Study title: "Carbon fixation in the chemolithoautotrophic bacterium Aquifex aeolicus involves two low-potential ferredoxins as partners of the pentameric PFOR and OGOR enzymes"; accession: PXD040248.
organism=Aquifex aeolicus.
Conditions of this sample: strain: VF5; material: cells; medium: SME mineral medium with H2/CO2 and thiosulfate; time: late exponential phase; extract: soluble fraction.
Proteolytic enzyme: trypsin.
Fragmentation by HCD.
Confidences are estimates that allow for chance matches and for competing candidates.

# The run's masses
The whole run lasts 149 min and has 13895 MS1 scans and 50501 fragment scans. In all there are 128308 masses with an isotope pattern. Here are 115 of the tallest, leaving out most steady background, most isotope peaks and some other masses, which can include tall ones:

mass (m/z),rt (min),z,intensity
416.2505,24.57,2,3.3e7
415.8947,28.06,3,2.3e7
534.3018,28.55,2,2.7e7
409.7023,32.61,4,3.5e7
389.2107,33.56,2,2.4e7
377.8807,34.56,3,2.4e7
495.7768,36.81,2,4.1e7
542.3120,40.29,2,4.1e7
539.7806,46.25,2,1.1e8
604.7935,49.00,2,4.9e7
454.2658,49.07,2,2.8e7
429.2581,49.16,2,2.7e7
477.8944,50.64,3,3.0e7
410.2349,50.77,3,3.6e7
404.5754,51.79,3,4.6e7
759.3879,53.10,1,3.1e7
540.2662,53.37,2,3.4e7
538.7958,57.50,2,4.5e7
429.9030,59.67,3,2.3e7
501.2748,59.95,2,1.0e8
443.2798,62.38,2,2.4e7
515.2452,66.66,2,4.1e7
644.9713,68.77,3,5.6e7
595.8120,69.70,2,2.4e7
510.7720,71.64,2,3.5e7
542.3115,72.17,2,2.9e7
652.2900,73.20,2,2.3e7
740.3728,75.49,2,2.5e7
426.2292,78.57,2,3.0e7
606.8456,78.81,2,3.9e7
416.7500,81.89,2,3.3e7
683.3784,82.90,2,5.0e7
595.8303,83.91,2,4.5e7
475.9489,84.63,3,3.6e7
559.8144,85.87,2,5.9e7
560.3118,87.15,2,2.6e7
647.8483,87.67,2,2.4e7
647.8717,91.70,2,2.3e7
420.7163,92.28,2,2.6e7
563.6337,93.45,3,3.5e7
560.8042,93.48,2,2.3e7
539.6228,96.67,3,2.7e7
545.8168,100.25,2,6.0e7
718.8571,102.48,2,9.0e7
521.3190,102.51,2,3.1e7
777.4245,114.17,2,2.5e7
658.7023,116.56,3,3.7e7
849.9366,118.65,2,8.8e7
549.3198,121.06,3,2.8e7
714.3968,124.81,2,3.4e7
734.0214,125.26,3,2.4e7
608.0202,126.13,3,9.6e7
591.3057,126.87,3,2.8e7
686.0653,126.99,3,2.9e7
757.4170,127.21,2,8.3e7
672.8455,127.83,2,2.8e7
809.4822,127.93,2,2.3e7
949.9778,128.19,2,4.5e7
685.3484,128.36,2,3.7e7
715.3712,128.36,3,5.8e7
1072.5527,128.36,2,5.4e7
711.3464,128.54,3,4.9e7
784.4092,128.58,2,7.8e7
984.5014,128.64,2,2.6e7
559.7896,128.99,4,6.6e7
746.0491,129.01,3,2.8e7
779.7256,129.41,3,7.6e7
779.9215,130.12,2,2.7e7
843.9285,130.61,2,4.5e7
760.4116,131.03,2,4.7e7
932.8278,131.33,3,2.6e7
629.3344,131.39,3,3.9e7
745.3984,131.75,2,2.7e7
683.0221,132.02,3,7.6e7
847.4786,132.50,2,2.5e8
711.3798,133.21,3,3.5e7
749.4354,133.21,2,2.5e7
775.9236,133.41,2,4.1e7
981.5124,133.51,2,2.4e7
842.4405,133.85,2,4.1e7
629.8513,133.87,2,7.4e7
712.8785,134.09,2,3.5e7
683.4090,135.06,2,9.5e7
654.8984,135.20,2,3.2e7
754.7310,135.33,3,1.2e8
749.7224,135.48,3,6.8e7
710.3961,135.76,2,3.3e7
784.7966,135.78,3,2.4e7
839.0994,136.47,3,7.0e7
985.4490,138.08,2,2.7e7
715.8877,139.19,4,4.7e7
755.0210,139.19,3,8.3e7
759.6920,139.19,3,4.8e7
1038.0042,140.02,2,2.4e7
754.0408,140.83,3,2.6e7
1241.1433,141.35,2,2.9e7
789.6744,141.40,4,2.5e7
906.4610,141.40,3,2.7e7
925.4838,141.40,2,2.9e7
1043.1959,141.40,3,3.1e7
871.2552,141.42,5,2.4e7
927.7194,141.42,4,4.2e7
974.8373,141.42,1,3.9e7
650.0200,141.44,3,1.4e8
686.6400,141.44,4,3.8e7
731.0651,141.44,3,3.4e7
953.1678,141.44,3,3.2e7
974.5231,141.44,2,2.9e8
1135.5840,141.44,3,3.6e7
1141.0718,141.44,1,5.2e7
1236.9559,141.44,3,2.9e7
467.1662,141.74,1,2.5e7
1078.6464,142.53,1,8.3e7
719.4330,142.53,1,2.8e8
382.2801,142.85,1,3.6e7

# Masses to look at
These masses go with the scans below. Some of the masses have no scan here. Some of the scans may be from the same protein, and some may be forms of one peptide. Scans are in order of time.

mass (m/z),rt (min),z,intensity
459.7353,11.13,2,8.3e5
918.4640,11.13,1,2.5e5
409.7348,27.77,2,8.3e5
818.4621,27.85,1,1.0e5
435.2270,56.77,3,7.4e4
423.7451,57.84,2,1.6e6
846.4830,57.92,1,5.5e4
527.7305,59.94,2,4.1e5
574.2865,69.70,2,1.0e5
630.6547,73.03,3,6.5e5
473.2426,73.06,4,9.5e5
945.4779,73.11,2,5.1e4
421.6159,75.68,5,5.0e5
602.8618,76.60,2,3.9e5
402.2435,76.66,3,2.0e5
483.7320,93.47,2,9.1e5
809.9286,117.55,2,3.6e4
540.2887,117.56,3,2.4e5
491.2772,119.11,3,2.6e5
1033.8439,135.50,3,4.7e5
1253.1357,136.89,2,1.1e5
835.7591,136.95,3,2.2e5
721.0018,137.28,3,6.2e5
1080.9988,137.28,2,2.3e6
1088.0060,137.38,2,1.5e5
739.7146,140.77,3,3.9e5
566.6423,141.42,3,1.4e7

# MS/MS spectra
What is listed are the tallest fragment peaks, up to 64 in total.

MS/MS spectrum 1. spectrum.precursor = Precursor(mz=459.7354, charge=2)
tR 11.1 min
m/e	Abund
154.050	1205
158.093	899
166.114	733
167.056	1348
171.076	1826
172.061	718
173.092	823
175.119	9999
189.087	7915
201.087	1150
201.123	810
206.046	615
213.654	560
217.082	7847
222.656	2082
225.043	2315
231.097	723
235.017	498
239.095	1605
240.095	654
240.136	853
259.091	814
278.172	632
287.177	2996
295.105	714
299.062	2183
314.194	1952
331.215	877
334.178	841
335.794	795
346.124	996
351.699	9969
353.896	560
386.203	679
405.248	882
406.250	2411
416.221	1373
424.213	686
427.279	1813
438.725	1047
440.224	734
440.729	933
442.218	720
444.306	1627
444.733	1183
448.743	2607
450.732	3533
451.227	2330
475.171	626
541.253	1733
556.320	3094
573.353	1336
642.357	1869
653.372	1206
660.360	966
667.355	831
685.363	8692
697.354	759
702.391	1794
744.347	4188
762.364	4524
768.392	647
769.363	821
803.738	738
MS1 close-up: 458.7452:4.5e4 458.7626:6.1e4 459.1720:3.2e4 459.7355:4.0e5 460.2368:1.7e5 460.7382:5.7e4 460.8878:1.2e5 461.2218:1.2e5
Best match: SEEELRR - high, 98%
Source protein: Probable glycine dehydrogenase (decarboxylating) subunit 1 (gcvPA, O67193)
Identified fragments:
158.093: y(1)-NH3+
175.119: y(1)+
189.087: a(2)+
217.082: b(2)+
231.097: internal EE-CO
259.091: internal EE
278.172: y(4)-H2O++
287.177: y(4)++
314.194: y(2)-NH3+
331.215: y(2)+
346.124: b(3)+
351.699: y(5)++
416.221: y(6)++
427.279: y(3)-NH3+
444.306: y(3)+
450.732: precursor-H2O++
451.227: precursor-NH3++
475.171: b(4)+
556.320: y(4)-NH3+
573.353: y(4)+
685.363: y(5)-NH3+
702.391: y(5)+
744.347: b(6)+

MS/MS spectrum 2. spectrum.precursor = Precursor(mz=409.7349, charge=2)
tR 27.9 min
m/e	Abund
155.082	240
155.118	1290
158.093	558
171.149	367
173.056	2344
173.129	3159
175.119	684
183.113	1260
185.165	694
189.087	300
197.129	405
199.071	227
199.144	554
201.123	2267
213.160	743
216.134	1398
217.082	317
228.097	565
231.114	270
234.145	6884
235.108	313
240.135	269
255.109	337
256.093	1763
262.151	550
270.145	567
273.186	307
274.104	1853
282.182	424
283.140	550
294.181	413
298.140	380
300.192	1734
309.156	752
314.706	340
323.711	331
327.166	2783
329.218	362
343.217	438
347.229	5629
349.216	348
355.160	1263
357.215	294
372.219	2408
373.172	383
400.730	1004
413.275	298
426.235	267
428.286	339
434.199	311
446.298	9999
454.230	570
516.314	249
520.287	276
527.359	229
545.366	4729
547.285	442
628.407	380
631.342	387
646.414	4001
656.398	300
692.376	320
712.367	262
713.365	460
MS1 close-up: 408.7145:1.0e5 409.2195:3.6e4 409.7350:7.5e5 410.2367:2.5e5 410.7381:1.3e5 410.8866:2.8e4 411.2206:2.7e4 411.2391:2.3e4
Best match: GDTVVLSK - high, 99%
Source protein: Probable glycine dehydrogenase (decarboxylating) subunit 1 (gcvPA, O67193)
Identified fragments:
171.149: internal VV-CO
173.056: b(2)+
173.129: internal TV-CO
183.113: internal TV-H2O
185.165: internal VL-CO
189.087: internal DT-CO
199.071: internal DT-H2O
199.144: internal VV
201.123: internal TV
213.160: internal VL
216.134: y(2)-H2O+
217.082: internal DT
234.145: y(2)+
256.093: b(3)-H2O+
273.186: y(5)++
274.104: b(3)+
282.182: internal TVV-H2O
300.192: internal TVV
314.706: y(6)-H2O++
323.711: y(6)++
329.218: y(3)-H2O+
347.229: y(3)+
355.160: b(4)-H2O+
372.219: y(7)-H2O++
373.172: b(4)+
400.730: precursor-H2O++
413.275: internal TVVL
428.286: y(4)-H2O+
446.298: y(4)+
454.230: b(5)-H2O+
527.359: y(5)-H2O+
545.366: y(5)+
628.407: y(6)-H2O+
646.414: y(6)+

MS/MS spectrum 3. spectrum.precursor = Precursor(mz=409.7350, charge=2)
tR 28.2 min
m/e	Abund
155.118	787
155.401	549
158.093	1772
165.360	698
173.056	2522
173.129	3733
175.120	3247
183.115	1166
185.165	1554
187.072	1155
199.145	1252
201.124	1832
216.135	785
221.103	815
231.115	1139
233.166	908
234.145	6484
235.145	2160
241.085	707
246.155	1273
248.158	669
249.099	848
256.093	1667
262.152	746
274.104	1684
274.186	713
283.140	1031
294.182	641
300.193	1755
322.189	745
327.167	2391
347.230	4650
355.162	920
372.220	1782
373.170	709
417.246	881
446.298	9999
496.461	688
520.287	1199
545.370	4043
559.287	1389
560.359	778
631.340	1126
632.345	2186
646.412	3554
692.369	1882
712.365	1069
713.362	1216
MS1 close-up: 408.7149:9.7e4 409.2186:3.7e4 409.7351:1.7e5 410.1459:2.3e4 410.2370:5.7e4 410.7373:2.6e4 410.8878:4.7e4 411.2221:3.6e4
The same precursor as scan 2 and at about the same time. Recurring here: scan 2's b(2)+, b(3)+, b(4)+, y(2)+, y(3)+, y(4)+, y(5)+ and y(6)+.
Best match: GDTVVLSK - high, 99%
Source protein: Probable glycine dehydrogenase (decarboxylating) subunit 1 (gcvPA, O67193)
Identified fragments:
173.056: b(2)+
173.129: internal TV-CO
183.115: internal TV-H2O
199.145: internal VV
201.124: internal TV
216.135: y(2)-H2O+
234.145: y(2)+
256.093: b(3)-H2O+
274.104: b(3)+
300.193: internal TVV
347.230: y(3)+
355.162: b(4)-H2O+
372.220: y(7)-H2O++
373.170: b(4)+
446.298: y(4)+
545.370: y(5)+
646.412: y(6)+

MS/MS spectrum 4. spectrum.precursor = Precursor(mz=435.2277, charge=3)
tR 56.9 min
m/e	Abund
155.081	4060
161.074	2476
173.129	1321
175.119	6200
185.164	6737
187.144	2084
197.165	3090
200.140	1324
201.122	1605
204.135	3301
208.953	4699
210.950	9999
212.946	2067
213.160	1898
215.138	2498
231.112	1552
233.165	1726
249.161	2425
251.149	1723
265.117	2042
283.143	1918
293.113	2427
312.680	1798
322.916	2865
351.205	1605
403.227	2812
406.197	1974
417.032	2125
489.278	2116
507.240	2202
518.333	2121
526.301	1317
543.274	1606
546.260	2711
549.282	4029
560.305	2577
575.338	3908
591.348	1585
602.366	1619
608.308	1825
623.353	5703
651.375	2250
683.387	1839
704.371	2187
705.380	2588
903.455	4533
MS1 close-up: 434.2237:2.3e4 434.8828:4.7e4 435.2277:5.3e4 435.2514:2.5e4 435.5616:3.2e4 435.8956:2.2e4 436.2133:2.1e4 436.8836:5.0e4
Best match: LVGMGEDIEGKR - medium, 75%
Source protein: Probable glycine dehydrogenase (decarboxylating) subunit 1 (gcvPA, O67193), if the peptide is right
Identified fragments:
175.119: y(1)+
185.164: a(2)+
213.160: b(2)+
489.278: y(4)+
546.260: y(10)++
602.366: y(5)+
903.455: y(8)+

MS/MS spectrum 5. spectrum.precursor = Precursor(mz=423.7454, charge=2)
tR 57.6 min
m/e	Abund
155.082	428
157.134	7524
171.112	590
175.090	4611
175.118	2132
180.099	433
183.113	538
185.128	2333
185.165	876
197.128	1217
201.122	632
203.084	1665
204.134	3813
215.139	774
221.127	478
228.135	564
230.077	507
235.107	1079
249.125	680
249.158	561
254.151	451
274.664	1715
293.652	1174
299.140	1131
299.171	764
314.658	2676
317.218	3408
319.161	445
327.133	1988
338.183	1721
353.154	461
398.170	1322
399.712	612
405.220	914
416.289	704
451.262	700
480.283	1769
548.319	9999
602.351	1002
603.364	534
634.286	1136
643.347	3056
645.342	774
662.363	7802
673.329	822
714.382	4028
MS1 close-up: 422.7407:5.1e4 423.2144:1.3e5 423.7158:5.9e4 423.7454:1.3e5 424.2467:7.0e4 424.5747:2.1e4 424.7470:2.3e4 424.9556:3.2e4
Best match: ALNPLYR - high, 99%
Source protein: Probable glycine dehydrogenase (decarboxylating) subunit 1 (gcvPA, O67193)
Identified fragments:
157.134: a(2)+
175.118: y(1)+
185.128: b(2)+
228.135: internal LN
274.664: y(4)++
299.171: b(3)+
338.183: y(2)+
451.262: y(3)+
548.319: y(4)+
645.342: y(5)-NH3+
662.363: y(5)+

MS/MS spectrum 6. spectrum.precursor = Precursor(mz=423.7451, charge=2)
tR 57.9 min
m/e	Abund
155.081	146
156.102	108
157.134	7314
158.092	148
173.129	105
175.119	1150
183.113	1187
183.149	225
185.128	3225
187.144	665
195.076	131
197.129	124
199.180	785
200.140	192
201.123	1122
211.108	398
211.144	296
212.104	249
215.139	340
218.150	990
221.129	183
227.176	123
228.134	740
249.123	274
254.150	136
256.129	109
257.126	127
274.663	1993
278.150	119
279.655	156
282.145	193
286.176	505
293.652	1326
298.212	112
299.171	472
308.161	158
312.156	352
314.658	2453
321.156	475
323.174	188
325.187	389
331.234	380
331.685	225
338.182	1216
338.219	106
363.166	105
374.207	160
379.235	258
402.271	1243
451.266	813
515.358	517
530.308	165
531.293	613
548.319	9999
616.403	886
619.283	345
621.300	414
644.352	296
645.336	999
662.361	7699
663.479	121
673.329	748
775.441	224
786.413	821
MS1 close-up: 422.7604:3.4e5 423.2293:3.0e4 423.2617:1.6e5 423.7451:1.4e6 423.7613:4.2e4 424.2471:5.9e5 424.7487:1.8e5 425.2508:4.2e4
Same precursor as scan 5 and at about the same time. Recurring here: scan 5's b(2)+, b(3)+, y(1)+, y(2)+, y(3)+, y(4)+, y(4)++ and y(5)+.
Best match: ALNPLYR - high, 99%
Source protein: Probable glycine dehydrogenase (decarboxylating) subunit 1 (gcvPA, O67193)
Identified fragments:
157.134: a(2)+
158.092: y(1)-NH3+
175.119: y(1)+
183.149: internal PL-CO
185.128: b(2)+
200.140: internal LN-CO
211.144: internal PL
212.104: internal NP
228.134: internal LN
274.663: y(4)++
282.145: b(3)-NH3+
299.171: b(3)+
321.156: y(2)-NH3+
323.174: y(5)-NH3++
325.187: internal LNP
331.685: y(5)++
338.182: y(2)+
374.207: internal PLY
451.266: y(3)+
530.308: y(4)-H2O+
531.293: y(4)-NH3+
548.319: y(4)+
645.336: y(5)-NH3+
662.361: y(5)+
775.441: y(6)+
Probably co-isolated: EVTLAIAK, 2+, precursor 422.76. Ions: y(2)+ 218.150, y(3)+ 331.234, y(4)+ 402.271, y(5)+ 515.358, y(6)+ 616.403

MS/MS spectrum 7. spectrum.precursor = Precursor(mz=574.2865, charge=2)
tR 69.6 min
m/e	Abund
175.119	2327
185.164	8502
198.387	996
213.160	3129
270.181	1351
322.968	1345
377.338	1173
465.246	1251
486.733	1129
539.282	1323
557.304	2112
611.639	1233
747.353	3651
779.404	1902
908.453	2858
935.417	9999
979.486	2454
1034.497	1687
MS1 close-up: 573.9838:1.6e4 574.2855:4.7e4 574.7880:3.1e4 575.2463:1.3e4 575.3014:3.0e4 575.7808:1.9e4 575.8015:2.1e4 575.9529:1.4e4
Best match: LVGMGEDIEGK - fairly high, 90%
Source protein: Probable glycine dehydrogenase (decarboxylating) subunit 1 (gcvPA, O67193)
Identified fragments:
185.164: a(2)+
213.160: b(2)+
270.181: b(3)+
747.353: y(7)+
935.417: y(9)+
1034.497: y(10)+

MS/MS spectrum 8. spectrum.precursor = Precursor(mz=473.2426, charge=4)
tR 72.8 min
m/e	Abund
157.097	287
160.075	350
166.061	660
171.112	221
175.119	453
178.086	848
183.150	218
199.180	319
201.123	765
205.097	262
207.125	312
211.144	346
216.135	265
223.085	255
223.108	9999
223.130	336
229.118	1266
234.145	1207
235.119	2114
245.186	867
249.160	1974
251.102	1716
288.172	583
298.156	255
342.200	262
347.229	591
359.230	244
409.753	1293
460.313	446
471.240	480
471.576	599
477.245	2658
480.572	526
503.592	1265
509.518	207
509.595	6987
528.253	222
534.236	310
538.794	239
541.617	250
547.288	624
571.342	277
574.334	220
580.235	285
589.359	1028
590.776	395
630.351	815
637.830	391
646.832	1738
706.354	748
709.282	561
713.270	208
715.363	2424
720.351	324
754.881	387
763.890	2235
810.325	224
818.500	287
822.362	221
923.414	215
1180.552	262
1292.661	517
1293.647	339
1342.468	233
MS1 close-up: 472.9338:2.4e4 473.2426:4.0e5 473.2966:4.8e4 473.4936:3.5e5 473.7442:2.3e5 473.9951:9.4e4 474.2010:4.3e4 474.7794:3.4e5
Best match: SYIPHSEEETKEILSK - high, 99%
Source protein: Probable glycine dehydrogenase (decarboxylating) subunit 1 (gcvPA, O67193)
Identified fragments:
183.150: internal IP-CO
201.123: internal LS
207.125: internal PH-CO
211.144: internal IP
216.135: y(2)-H2O+
223.108: a(2)+
234.145: y(2)+
235.119: internal PH
251.102: b(2)+
347.229: y(3)+
359.230: y(6)++
409.753: y(7)++
460.313: y(4)+
477.245: y(12)+++
509.595: y(13)+++
538.794: y(9)++
547.288: y(14)+++
571.342: y(5)-H2O+
580.235: internal PHSEE
589.359: y(5)+
637.830: y(11)-H2O++
646.832: y(11)++
706.354: y(12)-H2O++
709.282: internal PHSEEE
715.363: y(12)++
754.881: y(13)-H2O++
763.890: y(13)++
818.500: y(7)+
1292.661: y(11)+

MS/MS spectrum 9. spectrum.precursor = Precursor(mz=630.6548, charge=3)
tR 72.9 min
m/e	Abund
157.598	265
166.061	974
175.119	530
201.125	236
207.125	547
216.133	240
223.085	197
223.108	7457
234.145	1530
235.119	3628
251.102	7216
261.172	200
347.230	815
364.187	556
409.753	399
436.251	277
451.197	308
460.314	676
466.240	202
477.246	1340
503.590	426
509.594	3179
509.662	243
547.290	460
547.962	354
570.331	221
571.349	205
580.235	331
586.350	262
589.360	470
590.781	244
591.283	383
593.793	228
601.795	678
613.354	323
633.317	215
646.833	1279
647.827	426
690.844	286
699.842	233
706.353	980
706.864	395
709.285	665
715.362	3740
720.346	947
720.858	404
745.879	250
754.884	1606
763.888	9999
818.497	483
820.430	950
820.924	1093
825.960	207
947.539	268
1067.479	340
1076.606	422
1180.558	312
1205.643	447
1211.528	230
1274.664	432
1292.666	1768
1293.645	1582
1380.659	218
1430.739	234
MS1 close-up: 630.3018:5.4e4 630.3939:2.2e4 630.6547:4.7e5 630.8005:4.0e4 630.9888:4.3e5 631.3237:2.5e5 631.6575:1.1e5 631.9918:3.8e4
The same neutral mass as scan 8, at another charge and at about the same time. Recurring here: scan 8's y(7)+, y(7)++, y(11)+, y(11)++, y(12)++, y(13)++, y(13)+++ and y(14)+++.
Best match: SYIPHSEEETKEILSK - high, 99%
Source protein: Probable glycine dehydrogenase (decarboxylating) subunit 1 (gcvPA, O67193)
Identified fragments:
201.125: internal LS
207.125: internal PH-CO
216.133: y(2)-H2O+
223.108: a(2)+
234.145: y(2)+
235.119: internal PH
251.102: b(2)+
347.230: y(3)+
364.187: b(3)+
409.753: y(7)++
451.197: internal PHSE
460.314: y(4)+
509.594: y(13)+++
547.290: y(14)+++
571.349: y(5)-H2O+
580.235: internal PHSEE
589.360: y(5)+
646.833: y(11)++
706.353: y(12)-H2O++
709.285: internal PHSEEE
715.362: y(12)++
754.884: y(13)-H2O++
763.888: y(13)++
818.497: y(7)+
820.430: y(14)++
820.924: y(14)++ M+1
947.539: y(8)+
1292.666: y(11)+

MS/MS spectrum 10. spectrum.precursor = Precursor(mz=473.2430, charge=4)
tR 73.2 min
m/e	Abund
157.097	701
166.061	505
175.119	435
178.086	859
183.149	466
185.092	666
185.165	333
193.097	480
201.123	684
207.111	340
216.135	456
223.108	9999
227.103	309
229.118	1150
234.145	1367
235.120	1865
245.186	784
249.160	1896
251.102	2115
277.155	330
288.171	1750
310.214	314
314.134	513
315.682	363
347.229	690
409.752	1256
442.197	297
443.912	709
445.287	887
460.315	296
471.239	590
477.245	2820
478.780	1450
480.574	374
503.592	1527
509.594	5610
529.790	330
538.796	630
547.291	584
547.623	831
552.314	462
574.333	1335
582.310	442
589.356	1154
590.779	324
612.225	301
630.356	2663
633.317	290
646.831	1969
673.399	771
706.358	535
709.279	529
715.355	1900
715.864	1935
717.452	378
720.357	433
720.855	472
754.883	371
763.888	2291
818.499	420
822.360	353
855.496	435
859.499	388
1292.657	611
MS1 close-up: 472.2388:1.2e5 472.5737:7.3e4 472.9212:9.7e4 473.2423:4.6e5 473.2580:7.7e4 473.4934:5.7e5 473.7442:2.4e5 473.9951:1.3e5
The same neutral mass as scan 9, in a different charge state and at about the same time. Shared peaks include that scan's y(7)+, y(7)++, y(11)+, y(11)++, y(12)++, y(13)++, y(13)+++ and y(14)+++.
Best match: SYIPHSEEETKEILSK - high, 99%
Source protein: Probable glycine dehydrogenase (decarboxylating) subunit 1 (gcvPA, O67193)
Identified fragments:
201.123: internal LS
216.135: y(2)-H2O+
223.108: a(2)+
234.145: y(2)+
235.120: internal PH
249.160: internal YI-CO
251.102: b(2)+
277.155: internal YI
347.229: y(3)+
409.752: y(7)++
460.315: y(4)+
477.245: y(12)+++
509.594: y(13)+++
529.790: y(9)-H2O++
538.796: y(9)++
547.291: y(14)+++
547.623: y(14)+++ M+1
589.356: y(5)+
646.831: y(11)++
706.358: y(12)-H2O++
709.279: internal PHSEEE
715.355: y(12)++
717.452: y(6)+
754.883: y(13)-H2O++
763.888: y(13)++
818.499: y(7)+
1292.657: y(11)+
Probably co-isolated: SPEFPSVVEAAKR, 3+, precursor 472.92. Ions: y(1)+ 175.119, b(2)+ 185.092, b(3)+ 314.134, y(4)+ 445.287, y(5)+ 574.333, y(6)+ 673.399, y(8)+ 859.499

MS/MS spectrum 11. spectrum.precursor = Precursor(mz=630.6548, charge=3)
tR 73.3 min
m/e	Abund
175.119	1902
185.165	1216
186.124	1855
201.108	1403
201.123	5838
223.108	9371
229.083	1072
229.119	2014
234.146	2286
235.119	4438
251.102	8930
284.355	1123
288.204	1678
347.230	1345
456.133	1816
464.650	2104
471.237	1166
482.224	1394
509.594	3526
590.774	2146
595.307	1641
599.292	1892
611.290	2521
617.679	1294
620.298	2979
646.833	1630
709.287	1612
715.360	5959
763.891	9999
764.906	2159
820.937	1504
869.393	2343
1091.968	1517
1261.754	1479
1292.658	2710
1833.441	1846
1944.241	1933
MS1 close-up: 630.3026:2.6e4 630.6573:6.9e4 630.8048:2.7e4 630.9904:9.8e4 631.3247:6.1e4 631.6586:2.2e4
The same precursor as scan 9 and at about the same time. Shared peaks include scan 9's b(2)+, y(2)+, y(3)+, y(11)+, y(11)++, y(12)++, y(13)++ and y(13)+++.
Best match: SYIPHSEEETKEILSK - fairly high, 90%
Source protein: Probable glycine dehydrogenase (decarboxylating) subunit 1 (gcvPA, O67193)
Identified fragments:
201.123: internal LS
223.108: a(2)+
234.146: y(2)+
235.119: internal PH
251.102: b(2)+
347.230: y(3)+
509.594: y(13)+++
646.833: y(11)++
715.360: y(12)++
763.891: y(13)++
1292.658: y(11)+

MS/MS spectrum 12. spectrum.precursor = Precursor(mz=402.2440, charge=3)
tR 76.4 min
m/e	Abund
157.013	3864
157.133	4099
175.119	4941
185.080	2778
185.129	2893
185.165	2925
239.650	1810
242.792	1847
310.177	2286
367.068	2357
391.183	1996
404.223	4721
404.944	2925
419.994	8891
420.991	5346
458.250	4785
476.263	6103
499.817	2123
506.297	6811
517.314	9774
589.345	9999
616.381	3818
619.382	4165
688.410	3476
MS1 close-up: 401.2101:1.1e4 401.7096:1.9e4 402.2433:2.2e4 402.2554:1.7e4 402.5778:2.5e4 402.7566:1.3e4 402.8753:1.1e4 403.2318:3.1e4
Best match: RAFTLVLQTR - high, 99%
Source protein: Probable glycine dehydrogenase (decarboxylating) subunit 1 (gcvPA, O67193)
Identified fragments:
175.119: y(1)+
404.223: y(3)+
458.250: b(4)-H2O+
476.263: b(4)+
517.314: y(4)+
589.345: b(5)+
616.381: y(5)+
688.410: b(6)+

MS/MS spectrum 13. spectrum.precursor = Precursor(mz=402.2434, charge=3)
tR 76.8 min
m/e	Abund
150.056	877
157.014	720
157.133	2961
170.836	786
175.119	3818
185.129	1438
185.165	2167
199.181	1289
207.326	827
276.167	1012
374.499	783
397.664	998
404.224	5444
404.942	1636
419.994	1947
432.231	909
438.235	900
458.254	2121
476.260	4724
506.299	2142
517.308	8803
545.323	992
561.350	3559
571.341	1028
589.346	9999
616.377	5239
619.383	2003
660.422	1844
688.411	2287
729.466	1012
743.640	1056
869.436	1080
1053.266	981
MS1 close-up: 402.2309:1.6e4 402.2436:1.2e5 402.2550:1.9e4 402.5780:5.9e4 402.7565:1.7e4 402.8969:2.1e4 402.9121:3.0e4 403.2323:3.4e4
The same precursor as scan 12 and at about the same time. Recurring here: that scan's b(4)+, b(5)+, b(6)+, y(1)+, y(3)+, y(4)+ and y(5)+.
Best match: RAFTLVLQTR - high, 99%
Source protein: Probable glycine dehydrogenase (decarboxylating) subunit 1 (gcvPA, O67193)
Identified fragments:
175.119: y(1)+
276.167: y(2)+
404.224: y(3)+
458.254: b(4)-H2O+
476.260: b(4)+
517.308: y(4)+
561.350: a(5)+
571.341: b(5)-H2O+
589.346: b(5)+
616.377: y(5)+
660.422: a(6)+
688.411: b(6)+
729.466: y(6)+

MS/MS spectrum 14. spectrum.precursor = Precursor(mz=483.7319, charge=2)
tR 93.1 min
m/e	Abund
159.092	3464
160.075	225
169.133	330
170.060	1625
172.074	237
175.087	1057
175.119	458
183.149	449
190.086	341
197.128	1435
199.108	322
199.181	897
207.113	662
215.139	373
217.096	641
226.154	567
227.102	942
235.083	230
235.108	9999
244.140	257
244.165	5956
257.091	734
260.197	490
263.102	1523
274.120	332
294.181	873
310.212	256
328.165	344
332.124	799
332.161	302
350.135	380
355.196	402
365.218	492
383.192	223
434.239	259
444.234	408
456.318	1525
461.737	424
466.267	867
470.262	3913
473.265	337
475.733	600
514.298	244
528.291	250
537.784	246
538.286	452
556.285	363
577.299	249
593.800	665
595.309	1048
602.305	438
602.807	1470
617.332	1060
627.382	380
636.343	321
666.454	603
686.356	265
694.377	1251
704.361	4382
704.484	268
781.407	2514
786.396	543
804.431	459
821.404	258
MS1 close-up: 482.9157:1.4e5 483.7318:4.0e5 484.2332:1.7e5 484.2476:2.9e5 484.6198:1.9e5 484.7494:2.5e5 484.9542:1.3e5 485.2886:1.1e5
Best match: DFSFPEPK - high, 98%
Source protein: Probable glycine dehydrogenase (decarboxylating) subunit 1 (gcvPA, O67193)
Identified fragments:
199.108: internal PE-CO
226.154: y(2)-H2O+
227.102: internal PE
235.108: a(2)+
244.165: y(2)+
263.102: b(2)+
332.124: b(3)-H2O+
332.161: internal SFP
350.135: b(3)+
355.196: y(3)-H2O+
470.262: y(4)+
617.332: y(5)+
686.356: y(6)-H2O+
704.361: y(6)+

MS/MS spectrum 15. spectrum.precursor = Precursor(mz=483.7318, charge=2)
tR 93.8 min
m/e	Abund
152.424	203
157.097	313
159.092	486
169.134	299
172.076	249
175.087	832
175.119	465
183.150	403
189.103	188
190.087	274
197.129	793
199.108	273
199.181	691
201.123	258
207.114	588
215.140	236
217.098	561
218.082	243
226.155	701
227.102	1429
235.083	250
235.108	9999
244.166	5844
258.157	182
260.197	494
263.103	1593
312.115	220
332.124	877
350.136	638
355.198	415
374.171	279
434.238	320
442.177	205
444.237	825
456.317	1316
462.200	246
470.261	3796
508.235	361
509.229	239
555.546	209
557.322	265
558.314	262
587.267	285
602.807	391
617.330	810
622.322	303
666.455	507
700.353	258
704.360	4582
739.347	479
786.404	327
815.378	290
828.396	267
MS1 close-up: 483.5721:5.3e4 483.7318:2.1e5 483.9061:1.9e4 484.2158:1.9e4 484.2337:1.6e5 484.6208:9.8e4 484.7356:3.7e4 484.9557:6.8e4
Same precursor as scan 14. Recurring here: scan 14's b(2)+, b(3)+, y(2)+, y(4)+, y(5)+ and y(6)+.
Best match: DFSFPEPK - high, 99%
Source protein: Probable glycine dehydrogenase (decarboxylating) subunit 1 (gcvPA, O67193)
Identified fragments:
199.108: internal PE-CO
226.155: y(2)-H2O+
227.102: internal PE
235.108: a(2)+
244.166: y(2)+
263.103: b(2)+
332.124: b(3)-H2O+
350.136: b(3)+
355.198: y(3)-H2O+
374.171: internal FPE
470.261: y(4)+
617.330: y(5)+
704.360: y(6)+

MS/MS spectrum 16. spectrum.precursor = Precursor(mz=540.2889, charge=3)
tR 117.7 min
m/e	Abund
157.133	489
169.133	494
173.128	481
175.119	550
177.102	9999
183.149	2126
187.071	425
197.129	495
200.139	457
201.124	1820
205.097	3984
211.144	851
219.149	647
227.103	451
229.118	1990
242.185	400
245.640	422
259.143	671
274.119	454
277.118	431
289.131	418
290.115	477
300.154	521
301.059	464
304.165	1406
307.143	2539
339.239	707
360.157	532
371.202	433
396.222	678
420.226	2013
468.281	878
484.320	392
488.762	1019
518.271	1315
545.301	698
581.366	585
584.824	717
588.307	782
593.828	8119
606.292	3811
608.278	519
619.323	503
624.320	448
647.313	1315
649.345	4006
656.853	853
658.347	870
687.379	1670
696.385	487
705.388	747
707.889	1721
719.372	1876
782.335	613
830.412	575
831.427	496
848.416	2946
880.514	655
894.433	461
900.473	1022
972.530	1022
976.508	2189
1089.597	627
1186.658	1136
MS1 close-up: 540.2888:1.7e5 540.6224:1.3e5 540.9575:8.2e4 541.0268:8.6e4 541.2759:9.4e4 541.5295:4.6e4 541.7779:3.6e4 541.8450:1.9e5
Best match: GFVEPLKEIGELC(+57.02)K - high, 99%
Source protein: Probable glycine dehydrogenase (decarboxylating) subunit 1 (gcvPA, O67193)
Identified fragments:
177.102: a(2)+
183.149: internal PL-CO
187.071: internal GE
201.124: internal VE-CO
205.097: b(2)+
211.144: internal PL
227.103: internal EP
229.118: internal VE
242.185: internal LK
274.119: internal LC(+57.02)
289.131: y(2)-H2O+
290.115: y(2)-NH3+
300.154: internal EIG
304.165: b(3)+
307.143: y(2)+
339.239: internal PLK
420.226: y(3)+
468.281: internal EPLK
488.762: y(8)++
545.301: y(9)++
581.366: internal PLKEI
584.824: y(10)-H2O++
593.828: y(10)++
606.292: y(5)+
649.345: y(11)-H2O++
656.853: b(12)++
658.347: y(11)++
707.889: y(12)++
719.372: y(6)+
830.412: y(7)-H2O+
848.416: y(7)+
900.473: b(8)+
976.508: y(8)+
1089.597: y(9)+
1186.658: y(10)+

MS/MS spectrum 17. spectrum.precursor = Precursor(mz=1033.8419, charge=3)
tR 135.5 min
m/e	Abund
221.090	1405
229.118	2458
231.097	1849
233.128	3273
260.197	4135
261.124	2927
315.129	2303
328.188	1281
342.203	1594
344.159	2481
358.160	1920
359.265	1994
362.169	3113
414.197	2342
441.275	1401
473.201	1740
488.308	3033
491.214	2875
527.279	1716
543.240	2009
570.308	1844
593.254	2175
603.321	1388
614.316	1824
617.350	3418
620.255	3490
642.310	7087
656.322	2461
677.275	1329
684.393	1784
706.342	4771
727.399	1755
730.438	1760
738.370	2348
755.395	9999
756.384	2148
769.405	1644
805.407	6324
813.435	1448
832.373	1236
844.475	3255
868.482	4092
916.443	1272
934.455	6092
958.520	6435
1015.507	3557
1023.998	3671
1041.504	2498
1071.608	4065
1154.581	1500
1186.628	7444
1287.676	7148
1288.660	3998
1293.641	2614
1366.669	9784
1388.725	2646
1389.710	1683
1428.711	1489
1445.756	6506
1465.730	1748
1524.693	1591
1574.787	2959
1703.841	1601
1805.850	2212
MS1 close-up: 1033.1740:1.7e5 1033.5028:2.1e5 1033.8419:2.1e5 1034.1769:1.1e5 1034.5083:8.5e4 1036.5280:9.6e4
Best match: GYEDKIVEVPYTEEGTTDLNNLEEVLK at M+2 - high, 99%
Source protein: Probable glycine dehydrogenase (decarboxylating) subunit 1 (gcvPA, O67193)
Identified fragments:
221.090: b(2)+
229.118: internal VE
231.097: internal TE
233.128: internal PY-CO
260.197: y(2)+
261.124: internal PY
328.188: internal VEV
342.203: internal IVE
344.159: internal PYT-H2O
358.160: internal EEV
359.265: y(3)+
362.169: internal PYT
488.308: y(4)+
491.214: internal PYTE
593.254: b(5)+
617.350: y(5)+
620.255: internal PYTEE
677.275: internal PYTEEG
706.342: b(6)+
730.438: y(6)+
805.407: b(7)+
844.475: y(7)+
916.443: b(8)-H2O+
934.455: b(8)+
958.520: y(8)+
1015.507: b(9)-H2O+
1023.998: y(18)-H2O++
1071.608: y(9)+
1186.628: y(10)+
1287.676: y(11)+
1293.641: b(11)+
1388.725: y(12)+
1428.711: y(13)-NH3+
1445.756: y(13)+
1574.787: y(14)+
1703.841: y(15)+

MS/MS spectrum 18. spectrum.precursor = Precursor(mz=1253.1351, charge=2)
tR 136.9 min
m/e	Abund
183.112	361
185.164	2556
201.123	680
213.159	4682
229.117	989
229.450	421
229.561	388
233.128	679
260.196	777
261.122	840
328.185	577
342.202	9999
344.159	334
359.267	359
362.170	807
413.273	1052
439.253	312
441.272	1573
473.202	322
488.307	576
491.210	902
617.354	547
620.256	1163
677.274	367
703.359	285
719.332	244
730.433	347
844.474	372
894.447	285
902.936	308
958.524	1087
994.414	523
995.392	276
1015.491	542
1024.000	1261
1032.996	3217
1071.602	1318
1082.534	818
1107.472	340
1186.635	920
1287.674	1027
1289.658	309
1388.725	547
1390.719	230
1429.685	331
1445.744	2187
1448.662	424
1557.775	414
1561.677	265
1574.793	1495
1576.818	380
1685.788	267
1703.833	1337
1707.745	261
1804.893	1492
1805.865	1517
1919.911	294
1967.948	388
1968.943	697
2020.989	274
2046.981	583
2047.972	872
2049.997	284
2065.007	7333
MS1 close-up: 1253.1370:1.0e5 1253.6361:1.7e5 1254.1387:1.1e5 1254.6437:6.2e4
Best match: IVEVPYTEEGTTDLNNLEEVLK - high, 99%
Source protein: Probable glycine dehydrogenase (decarboxylating) subunit 1 (gcvPA, O67193)
Identified fragments:
185.164: a(2)+
201.123: internal VE-CO
213.159: b(2)+
229.117: internal VE
233.128: internal PY-CO
260.196: y(2)+
261.122: internal PY
328.185: internal VEV
342.202: b(3)+
344.159: internal PYT-H2O
359.267: y(3)+
362.170: internal PYT
413.273: a(4)+
441.272: b(4)+
488.307: y(4)+
491.210: internal PYTE
617.354: y(5)+
620.256: internal PYTEE
677.274: internal PYTEEG
730.433: y(6)+
844.474: y(7)+
902.936: y(16)++
958.524: y(8)+
1024.000: y(18)-H2O++
1032.996: y(18)++
1071.602: y(9)+
1082.534: y(19)++
1186.635: y(10)+
1287.674: y(11)+
1388.725: y(12)+
1445.744: y(13)+
1557.775: y(14)-NH3+
1574.793: y(14)+
1703.833: y(15)+
1804.893: y(16)+
1967.948: y(17)+
1968.943: y(17)+ M+1
2046.981: y(18)-H2O+
2047.972: y(18)-NH3+
2065.007: y(18)+

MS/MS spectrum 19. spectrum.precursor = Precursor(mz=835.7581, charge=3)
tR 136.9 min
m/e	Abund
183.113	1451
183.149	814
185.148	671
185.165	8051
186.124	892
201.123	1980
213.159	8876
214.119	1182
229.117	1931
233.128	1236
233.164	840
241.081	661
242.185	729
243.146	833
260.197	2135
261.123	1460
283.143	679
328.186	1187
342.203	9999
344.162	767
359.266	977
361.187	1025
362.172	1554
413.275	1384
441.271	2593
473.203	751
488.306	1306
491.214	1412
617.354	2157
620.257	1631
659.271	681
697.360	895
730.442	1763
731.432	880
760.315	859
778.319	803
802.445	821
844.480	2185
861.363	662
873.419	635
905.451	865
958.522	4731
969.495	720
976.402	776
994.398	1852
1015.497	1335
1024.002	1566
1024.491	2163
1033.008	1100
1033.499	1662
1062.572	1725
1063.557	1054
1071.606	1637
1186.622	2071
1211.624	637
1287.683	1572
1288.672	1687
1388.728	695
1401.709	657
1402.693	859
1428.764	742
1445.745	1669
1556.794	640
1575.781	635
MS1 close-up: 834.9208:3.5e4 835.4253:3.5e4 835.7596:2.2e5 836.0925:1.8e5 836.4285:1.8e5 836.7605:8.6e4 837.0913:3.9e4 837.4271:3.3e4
The same neutral mass as scan 18, at another charge and at about the same time. Recurring here: scan 18's y(6)+, y(7)+, y(8)+, y(9)+, y(11)+, y(12)+, y(13)+ and y(18)++.
Best match: IVEVPYTEEGTTDLNNLEEVLK - high, 99%
Source protein: Probable glycine dehydrogenase (decarboxylating) subunit 1 (gcvPA, O67193)
Identified fragments:
185.165: a(2)+
201.123: internal VE-CO
213.159: b(2)+
229.117: internal VE
233.128: internal PY-CO
242.185: y(2)-H2O+
260.197: y(2)+
261.123: internal PY
328.186: internal VEV
342.203: b(3)+
344.162: internal PYT-H2O
359.266: y(3)+
362.172: internal PYT
413.275: a(4)+
441.271: b(4)+
488.306: y(4)+
491.214: internal PYTE
617.354: y(5)+
620.257: internal PYTEE
730.442: y(6)+
844.480: y(7)+
958.522: y(8)+
1024.002: y(18)-H2O++
1024.491: y(18)-NH3++
1033.008: y(18)++
1071.606: y(9)+
1287.683: y(11)+
1388.728: y(12)+
1445.745: y(13)+
1556.794: y(14)-H2O+

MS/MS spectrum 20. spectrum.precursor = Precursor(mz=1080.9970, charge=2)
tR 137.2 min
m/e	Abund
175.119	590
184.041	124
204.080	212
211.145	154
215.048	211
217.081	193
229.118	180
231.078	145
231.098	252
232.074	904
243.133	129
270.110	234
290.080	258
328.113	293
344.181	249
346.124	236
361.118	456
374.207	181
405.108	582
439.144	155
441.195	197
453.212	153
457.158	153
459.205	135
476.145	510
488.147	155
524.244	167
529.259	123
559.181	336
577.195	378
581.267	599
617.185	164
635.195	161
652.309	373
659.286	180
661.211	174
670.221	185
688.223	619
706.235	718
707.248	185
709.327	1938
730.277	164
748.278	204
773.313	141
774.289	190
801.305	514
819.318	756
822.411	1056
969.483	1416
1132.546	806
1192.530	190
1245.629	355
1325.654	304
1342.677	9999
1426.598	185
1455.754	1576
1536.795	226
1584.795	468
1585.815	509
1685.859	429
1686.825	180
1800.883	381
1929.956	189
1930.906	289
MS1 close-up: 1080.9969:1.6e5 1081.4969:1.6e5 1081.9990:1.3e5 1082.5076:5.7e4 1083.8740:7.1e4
Best match: AC(+57.02)EDTELPLYFIGAGAYDR - high, 99%
Source protein: Probable glycine dehydrogenase (decarboxylating) subunit 1 (gcvPA, O67193)
Identified fragments:
175.119: y(1)+
204.080: a(2)+
211.145: internal LP
217.081: internal DT
231.098: internal TE
232.074: b(2)+
243.133: internal EL
290.080: internal C(+57.02)E
328.113: internal EDT-H2O
344.181: internal TEL
346.124: internal EDT
361.118: b(3)+
374.207: internal PLY
405.108: internal C(+57.02)ED
453.212: y(3)+
476.145: b(4)+
524.244: y(4)+
559.181: b(5)-H2O+
577.195: b(5)+
581.267: y(5)+
652.309: y(6)+
688.223: b(6)-H2O+
706.235: b(6)+
709.327: y(7)+
801.305: b(7)-H2O+
819.318: b(7)+
822.411: y(8)+
969.483: y(9)+
1132.546: y(10)+
1192.530: b(10)+
1245.629: y(11)+
1325.654: y(12)-NH3+
1342.677: y(12)+
1455.754: y(13)+
1584.795: y(14)+
1685.859: y(15)+
1800.883: y(16)+

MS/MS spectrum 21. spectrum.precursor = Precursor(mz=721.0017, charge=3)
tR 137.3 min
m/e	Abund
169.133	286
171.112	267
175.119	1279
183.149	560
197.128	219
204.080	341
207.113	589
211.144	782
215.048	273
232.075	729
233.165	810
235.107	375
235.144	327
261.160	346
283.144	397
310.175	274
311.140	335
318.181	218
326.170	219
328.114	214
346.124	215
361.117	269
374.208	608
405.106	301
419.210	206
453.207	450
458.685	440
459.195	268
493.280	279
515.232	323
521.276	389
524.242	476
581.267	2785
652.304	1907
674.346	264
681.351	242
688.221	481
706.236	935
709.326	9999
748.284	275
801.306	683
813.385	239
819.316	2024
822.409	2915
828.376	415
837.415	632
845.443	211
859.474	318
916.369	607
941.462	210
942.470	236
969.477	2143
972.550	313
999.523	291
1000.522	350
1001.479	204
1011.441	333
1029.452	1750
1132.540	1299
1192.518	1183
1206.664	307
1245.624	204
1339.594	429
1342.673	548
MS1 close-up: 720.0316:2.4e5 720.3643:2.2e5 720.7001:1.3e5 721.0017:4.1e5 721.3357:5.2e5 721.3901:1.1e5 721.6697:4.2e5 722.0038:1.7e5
The same neutral mass as scan 20, at another charge and at about the same time. Recurring here: scan 20's y(5)+, y(6)+, y(7)+, y(8)+, y(9)+, y(10)+, y(11)+ and y(12)+.
Best match: AC(+57.02)EDTELPLYFIGAGAYDR - high, 99%
Source protein: Probable glycine dehydrogenase (decarboxylating) subunit 1 (gcvPA, O67193)
Identified fragments:
171.112: internal IG
175.119: y(1)+
183.149: internal LP-CO
204.080: a(2)+
207.113: internal AY-CO
211.144: internal LP
232.075: b(2)+
233.165: internal FI-CO
235.107: internal AY
261.160: internal FI
283.144: internal YF-CO
311.140: internal YF
318.181: internal FIG
328.114: internal EDT-H2O
346.124: internal EDT
361.117: b(3)+
374.208: internal PLY
405.106: internal C(+57.02)ED
453.207: y(3)+
521.276: internal PLYF
524.242: y(4)+
581.267: y(5)+
652.304: y(6)+
688.221: b(6)-H2O+
706.236: b(6)+
709.326: y(7)+
801.306: b(7)-H2O+
819.316: b(7)+
822.409: y(8)+
916.369: b(8)+
969.477: y(9)+
1011.441: b(9)-H2O+
1029.452: b(9)+
1132.540: y(10)+
1192.518: b(10)+
1245.624: y(11)+
1339.594: b(11)+
1342.673: y(12)+

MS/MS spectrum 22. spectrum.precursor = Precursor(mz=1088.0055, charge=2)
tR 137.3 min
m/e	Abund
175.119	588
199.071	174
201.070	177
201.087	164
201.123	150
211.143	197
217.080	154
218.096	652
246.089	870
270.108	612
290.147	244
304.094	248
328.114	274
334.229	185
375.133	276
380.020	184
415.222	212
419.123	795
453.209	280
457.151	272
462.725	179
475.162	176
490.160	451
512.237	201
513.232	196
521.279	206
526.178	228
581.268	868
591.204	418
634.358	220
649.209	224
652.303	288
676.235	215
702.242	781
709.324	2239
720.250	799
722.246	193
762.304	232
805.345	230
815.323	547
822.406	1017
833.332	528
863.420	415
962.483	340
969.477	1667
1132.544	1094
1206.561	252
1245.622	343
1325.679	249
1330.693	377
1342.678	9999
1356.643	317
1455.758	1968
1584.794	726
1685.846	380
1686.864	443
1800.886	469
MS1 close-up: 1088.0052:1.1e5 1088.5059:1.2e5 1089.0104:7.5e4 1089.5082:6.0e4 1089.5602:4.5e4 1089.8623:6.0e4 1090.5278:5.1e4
Against scan 21, this peptide measures about 14.01 Da heavier. Recurring here: scan 21's y(5)+, y(6)+, y(7)+, y(8)+, y(9)+, y(10)+, y(11)+ and y(12)+. Moved by the same mass: scan 21's b(2)+ to 246.089, b(3)+ to 375.133, b(6)+ to 720.250, b(7)+ to 833.332.
Best match: AC(+71.04)EDTELPLYFIGAGAYDR - medium, 75%
Source protein: Probable glycine dehydrogenase (decarboxylating) subunit 1 (gcvPA, O67193), if the peptide is right
Identified fragments:
175.119: y(1)+
199.071: internal DT-H2O
211.143: internal LP
217.080: internal DT
218.096: a(2)+
246.089: b(2)+
290.147: y(2)+
304.094: internal C(+71.04)E
375.133: b(3)+
419.123: internal C(+71.04)ED
453.209: y(3)+
475.162: internal EDTE
490.160: b(4)+
581.268: y(5)+
591.204: b(5)+
634.358: internal PLYFI
652.303: y(6)+
702.242: b(6)-H2O+
709.324: y(7)+
720.250: b(6)+
815.323: b(7)-H2O+
822.406: y(8)+
833.332: b(7)+
969.477: y(9)+
1132.544: y(10)+
1245.622: y(11)+
1342.678: y(12)+
1455.758: y(13)+
1584.794: y(14)+
1685.846: y(15)+
1800.886: y(16)+

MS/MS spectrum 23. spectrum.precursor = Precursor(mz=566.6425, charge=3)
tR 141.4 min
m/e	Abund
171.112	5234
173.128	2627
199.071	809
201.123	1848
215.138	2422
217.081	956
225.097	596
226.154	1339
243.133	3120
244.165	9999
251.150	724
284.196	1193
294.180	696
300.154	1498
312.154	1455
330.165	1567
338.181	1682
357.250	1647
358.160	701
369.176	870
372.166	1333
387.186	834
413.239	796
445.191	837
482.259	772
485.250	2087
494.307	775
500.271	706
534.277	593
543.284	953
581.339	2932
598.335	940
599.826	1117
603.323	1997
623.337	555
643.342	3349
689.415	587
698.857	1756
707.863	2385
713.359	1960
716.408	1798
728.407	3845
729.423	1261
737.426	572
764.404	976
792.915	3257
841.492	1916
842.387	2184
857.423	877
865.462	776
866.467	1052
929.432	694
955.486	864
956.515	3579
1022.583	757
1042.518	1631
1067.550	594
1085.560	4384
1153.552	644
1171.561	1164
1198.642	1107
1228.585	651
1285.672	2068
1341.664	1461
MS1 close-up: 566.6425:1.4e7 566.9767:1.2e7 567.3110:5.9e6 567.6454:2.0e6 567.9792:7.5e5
Best match: LGLESLEDLFSHIPK - high, 99%
Source protein: Probable glycine dehydrogenase (decarboxylating) subunit 1 (gcvPA, O67193)
Identified fragments:
171.112: b(2)+
173.128: internal SL-CO
199.071: internal ES-H2O
201.123: internal SL
215.138: internal LE-CO
217.081: internal ES
225.097: internal SH
226.154: y(2)-H2O+
243.133: internal LE
244.165: y(2)+
251.150: internal HI
284.196: b(3)+
300.154: internal GLE
312.154: internal LES-H2O
330.165: internal LES
338.181: internal SHI
357.250: y(3)+
358.160: internal LED
372.166: internal FSH
387.186: internal GLES
413.239: b(4)+
445.191: internal SLED
482.259: b(5)-H2O+
485.250: internal LFSH
494.307: y(4)+
500.271: b(5)+
534.277: y(9)-H2O++
543.284: y(9)++
581.339: y(5)+
599.826: y(10)++
643.342: y(11)++
698.857: y(12)-H2O++
707.863: y(12)++
728.407: y(6)+
764.404: y(13)++
792.915: y(14)++
841.492: y(7)+
857.423: b(8)+
956.515: y(8)+
1067.550: y(9)-H2O+
1085.560: y(9)+
1198.642: y(10)+
1285.672: y(11)+
1341.664: b(12)+

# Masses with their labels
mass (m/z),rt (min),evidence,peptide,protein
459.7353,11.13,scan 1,SEEELRR,gcvPA
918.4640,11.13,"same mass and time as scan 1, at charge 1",SEEELRR,gcvPA
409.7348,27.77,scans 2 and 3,GDTVVLSK,gcvPA
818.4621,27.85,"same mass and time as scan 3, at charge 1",GDTVVLSK,gcvPA
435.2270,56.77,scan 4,LVGMGEDIEGKR (uncertain),"gcvPA, if the peptide is right"
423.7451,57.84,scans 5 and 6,ALNPLYR,gcvPA
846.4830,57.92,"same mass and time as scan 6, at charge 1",ALNPLYR,gcvPA
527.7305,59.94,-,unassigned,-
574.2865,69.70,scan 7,LVGMGEDIEGK,gcvPA
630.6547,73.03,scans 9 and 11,SYIPHSEEETKEILSK,gcvPA
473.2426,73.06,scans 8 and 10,SYIPHSEEETKEILSK,gcvPA
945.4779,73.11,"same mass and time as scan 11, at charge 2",SYIPHSEEETKEILSK,gcvPA
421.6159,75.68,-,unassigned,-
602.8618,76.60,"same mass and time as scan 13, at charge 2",RAFTLVLQTR,gcvPA
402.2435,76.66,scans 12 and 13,RAFTLVLQTR,gcvPA
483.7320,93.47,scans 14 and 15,DFSFPEPK,gcvPA
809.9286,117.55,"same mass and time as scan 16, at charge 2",GFVEPLKEIGELC(+57.02)K,gcvPA
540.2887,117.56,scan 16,GFVEPLKEIGELC(+57.02)K,gcvPA
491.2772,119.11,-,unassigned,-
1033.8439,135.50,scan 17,GYEDKIVEVPYTEEGTTDLNNLEEVLK at M+2,gcvPA
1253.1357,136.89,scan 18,IVEVPYTEEGTTDLNNLEEVLK,gcvPA
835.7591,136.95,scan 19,IVEVPYTEEGTTDLNNLEEVLK,gcvPA
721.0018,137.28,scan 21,AC(+57.02)EDTELPLYFIGAGAYDR,gcvPA
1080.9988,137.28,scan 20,AC(+57.02)EDTELPLYFIGAGAYDR,gcvPA
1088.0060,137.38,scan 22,AC(+71.04)EDTELPLYFIGAGAYDR (uncertain),"gcvPA, if the peptide is right"
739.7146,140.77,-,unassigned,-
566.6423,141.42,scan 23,LGLESLEDLFSHIPK,gcvPA

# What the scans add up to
- Scans 1, 2, 3, 5, 6, 7, 8, 9, 10, 11, 12, 13, 14, 15, 16, 17, 18, 19, 20, 21 and 23: 12 peptides of Probable glycine dehydrogenase (decarboxylating) subunit 1 (gcvPA, O67193). These scans cover residues 2-32, 38-52, 57-75, 150-164, 173-199, 215-228 and 292-312 of its 439 residues. Scans 4 and 22 may belong here too.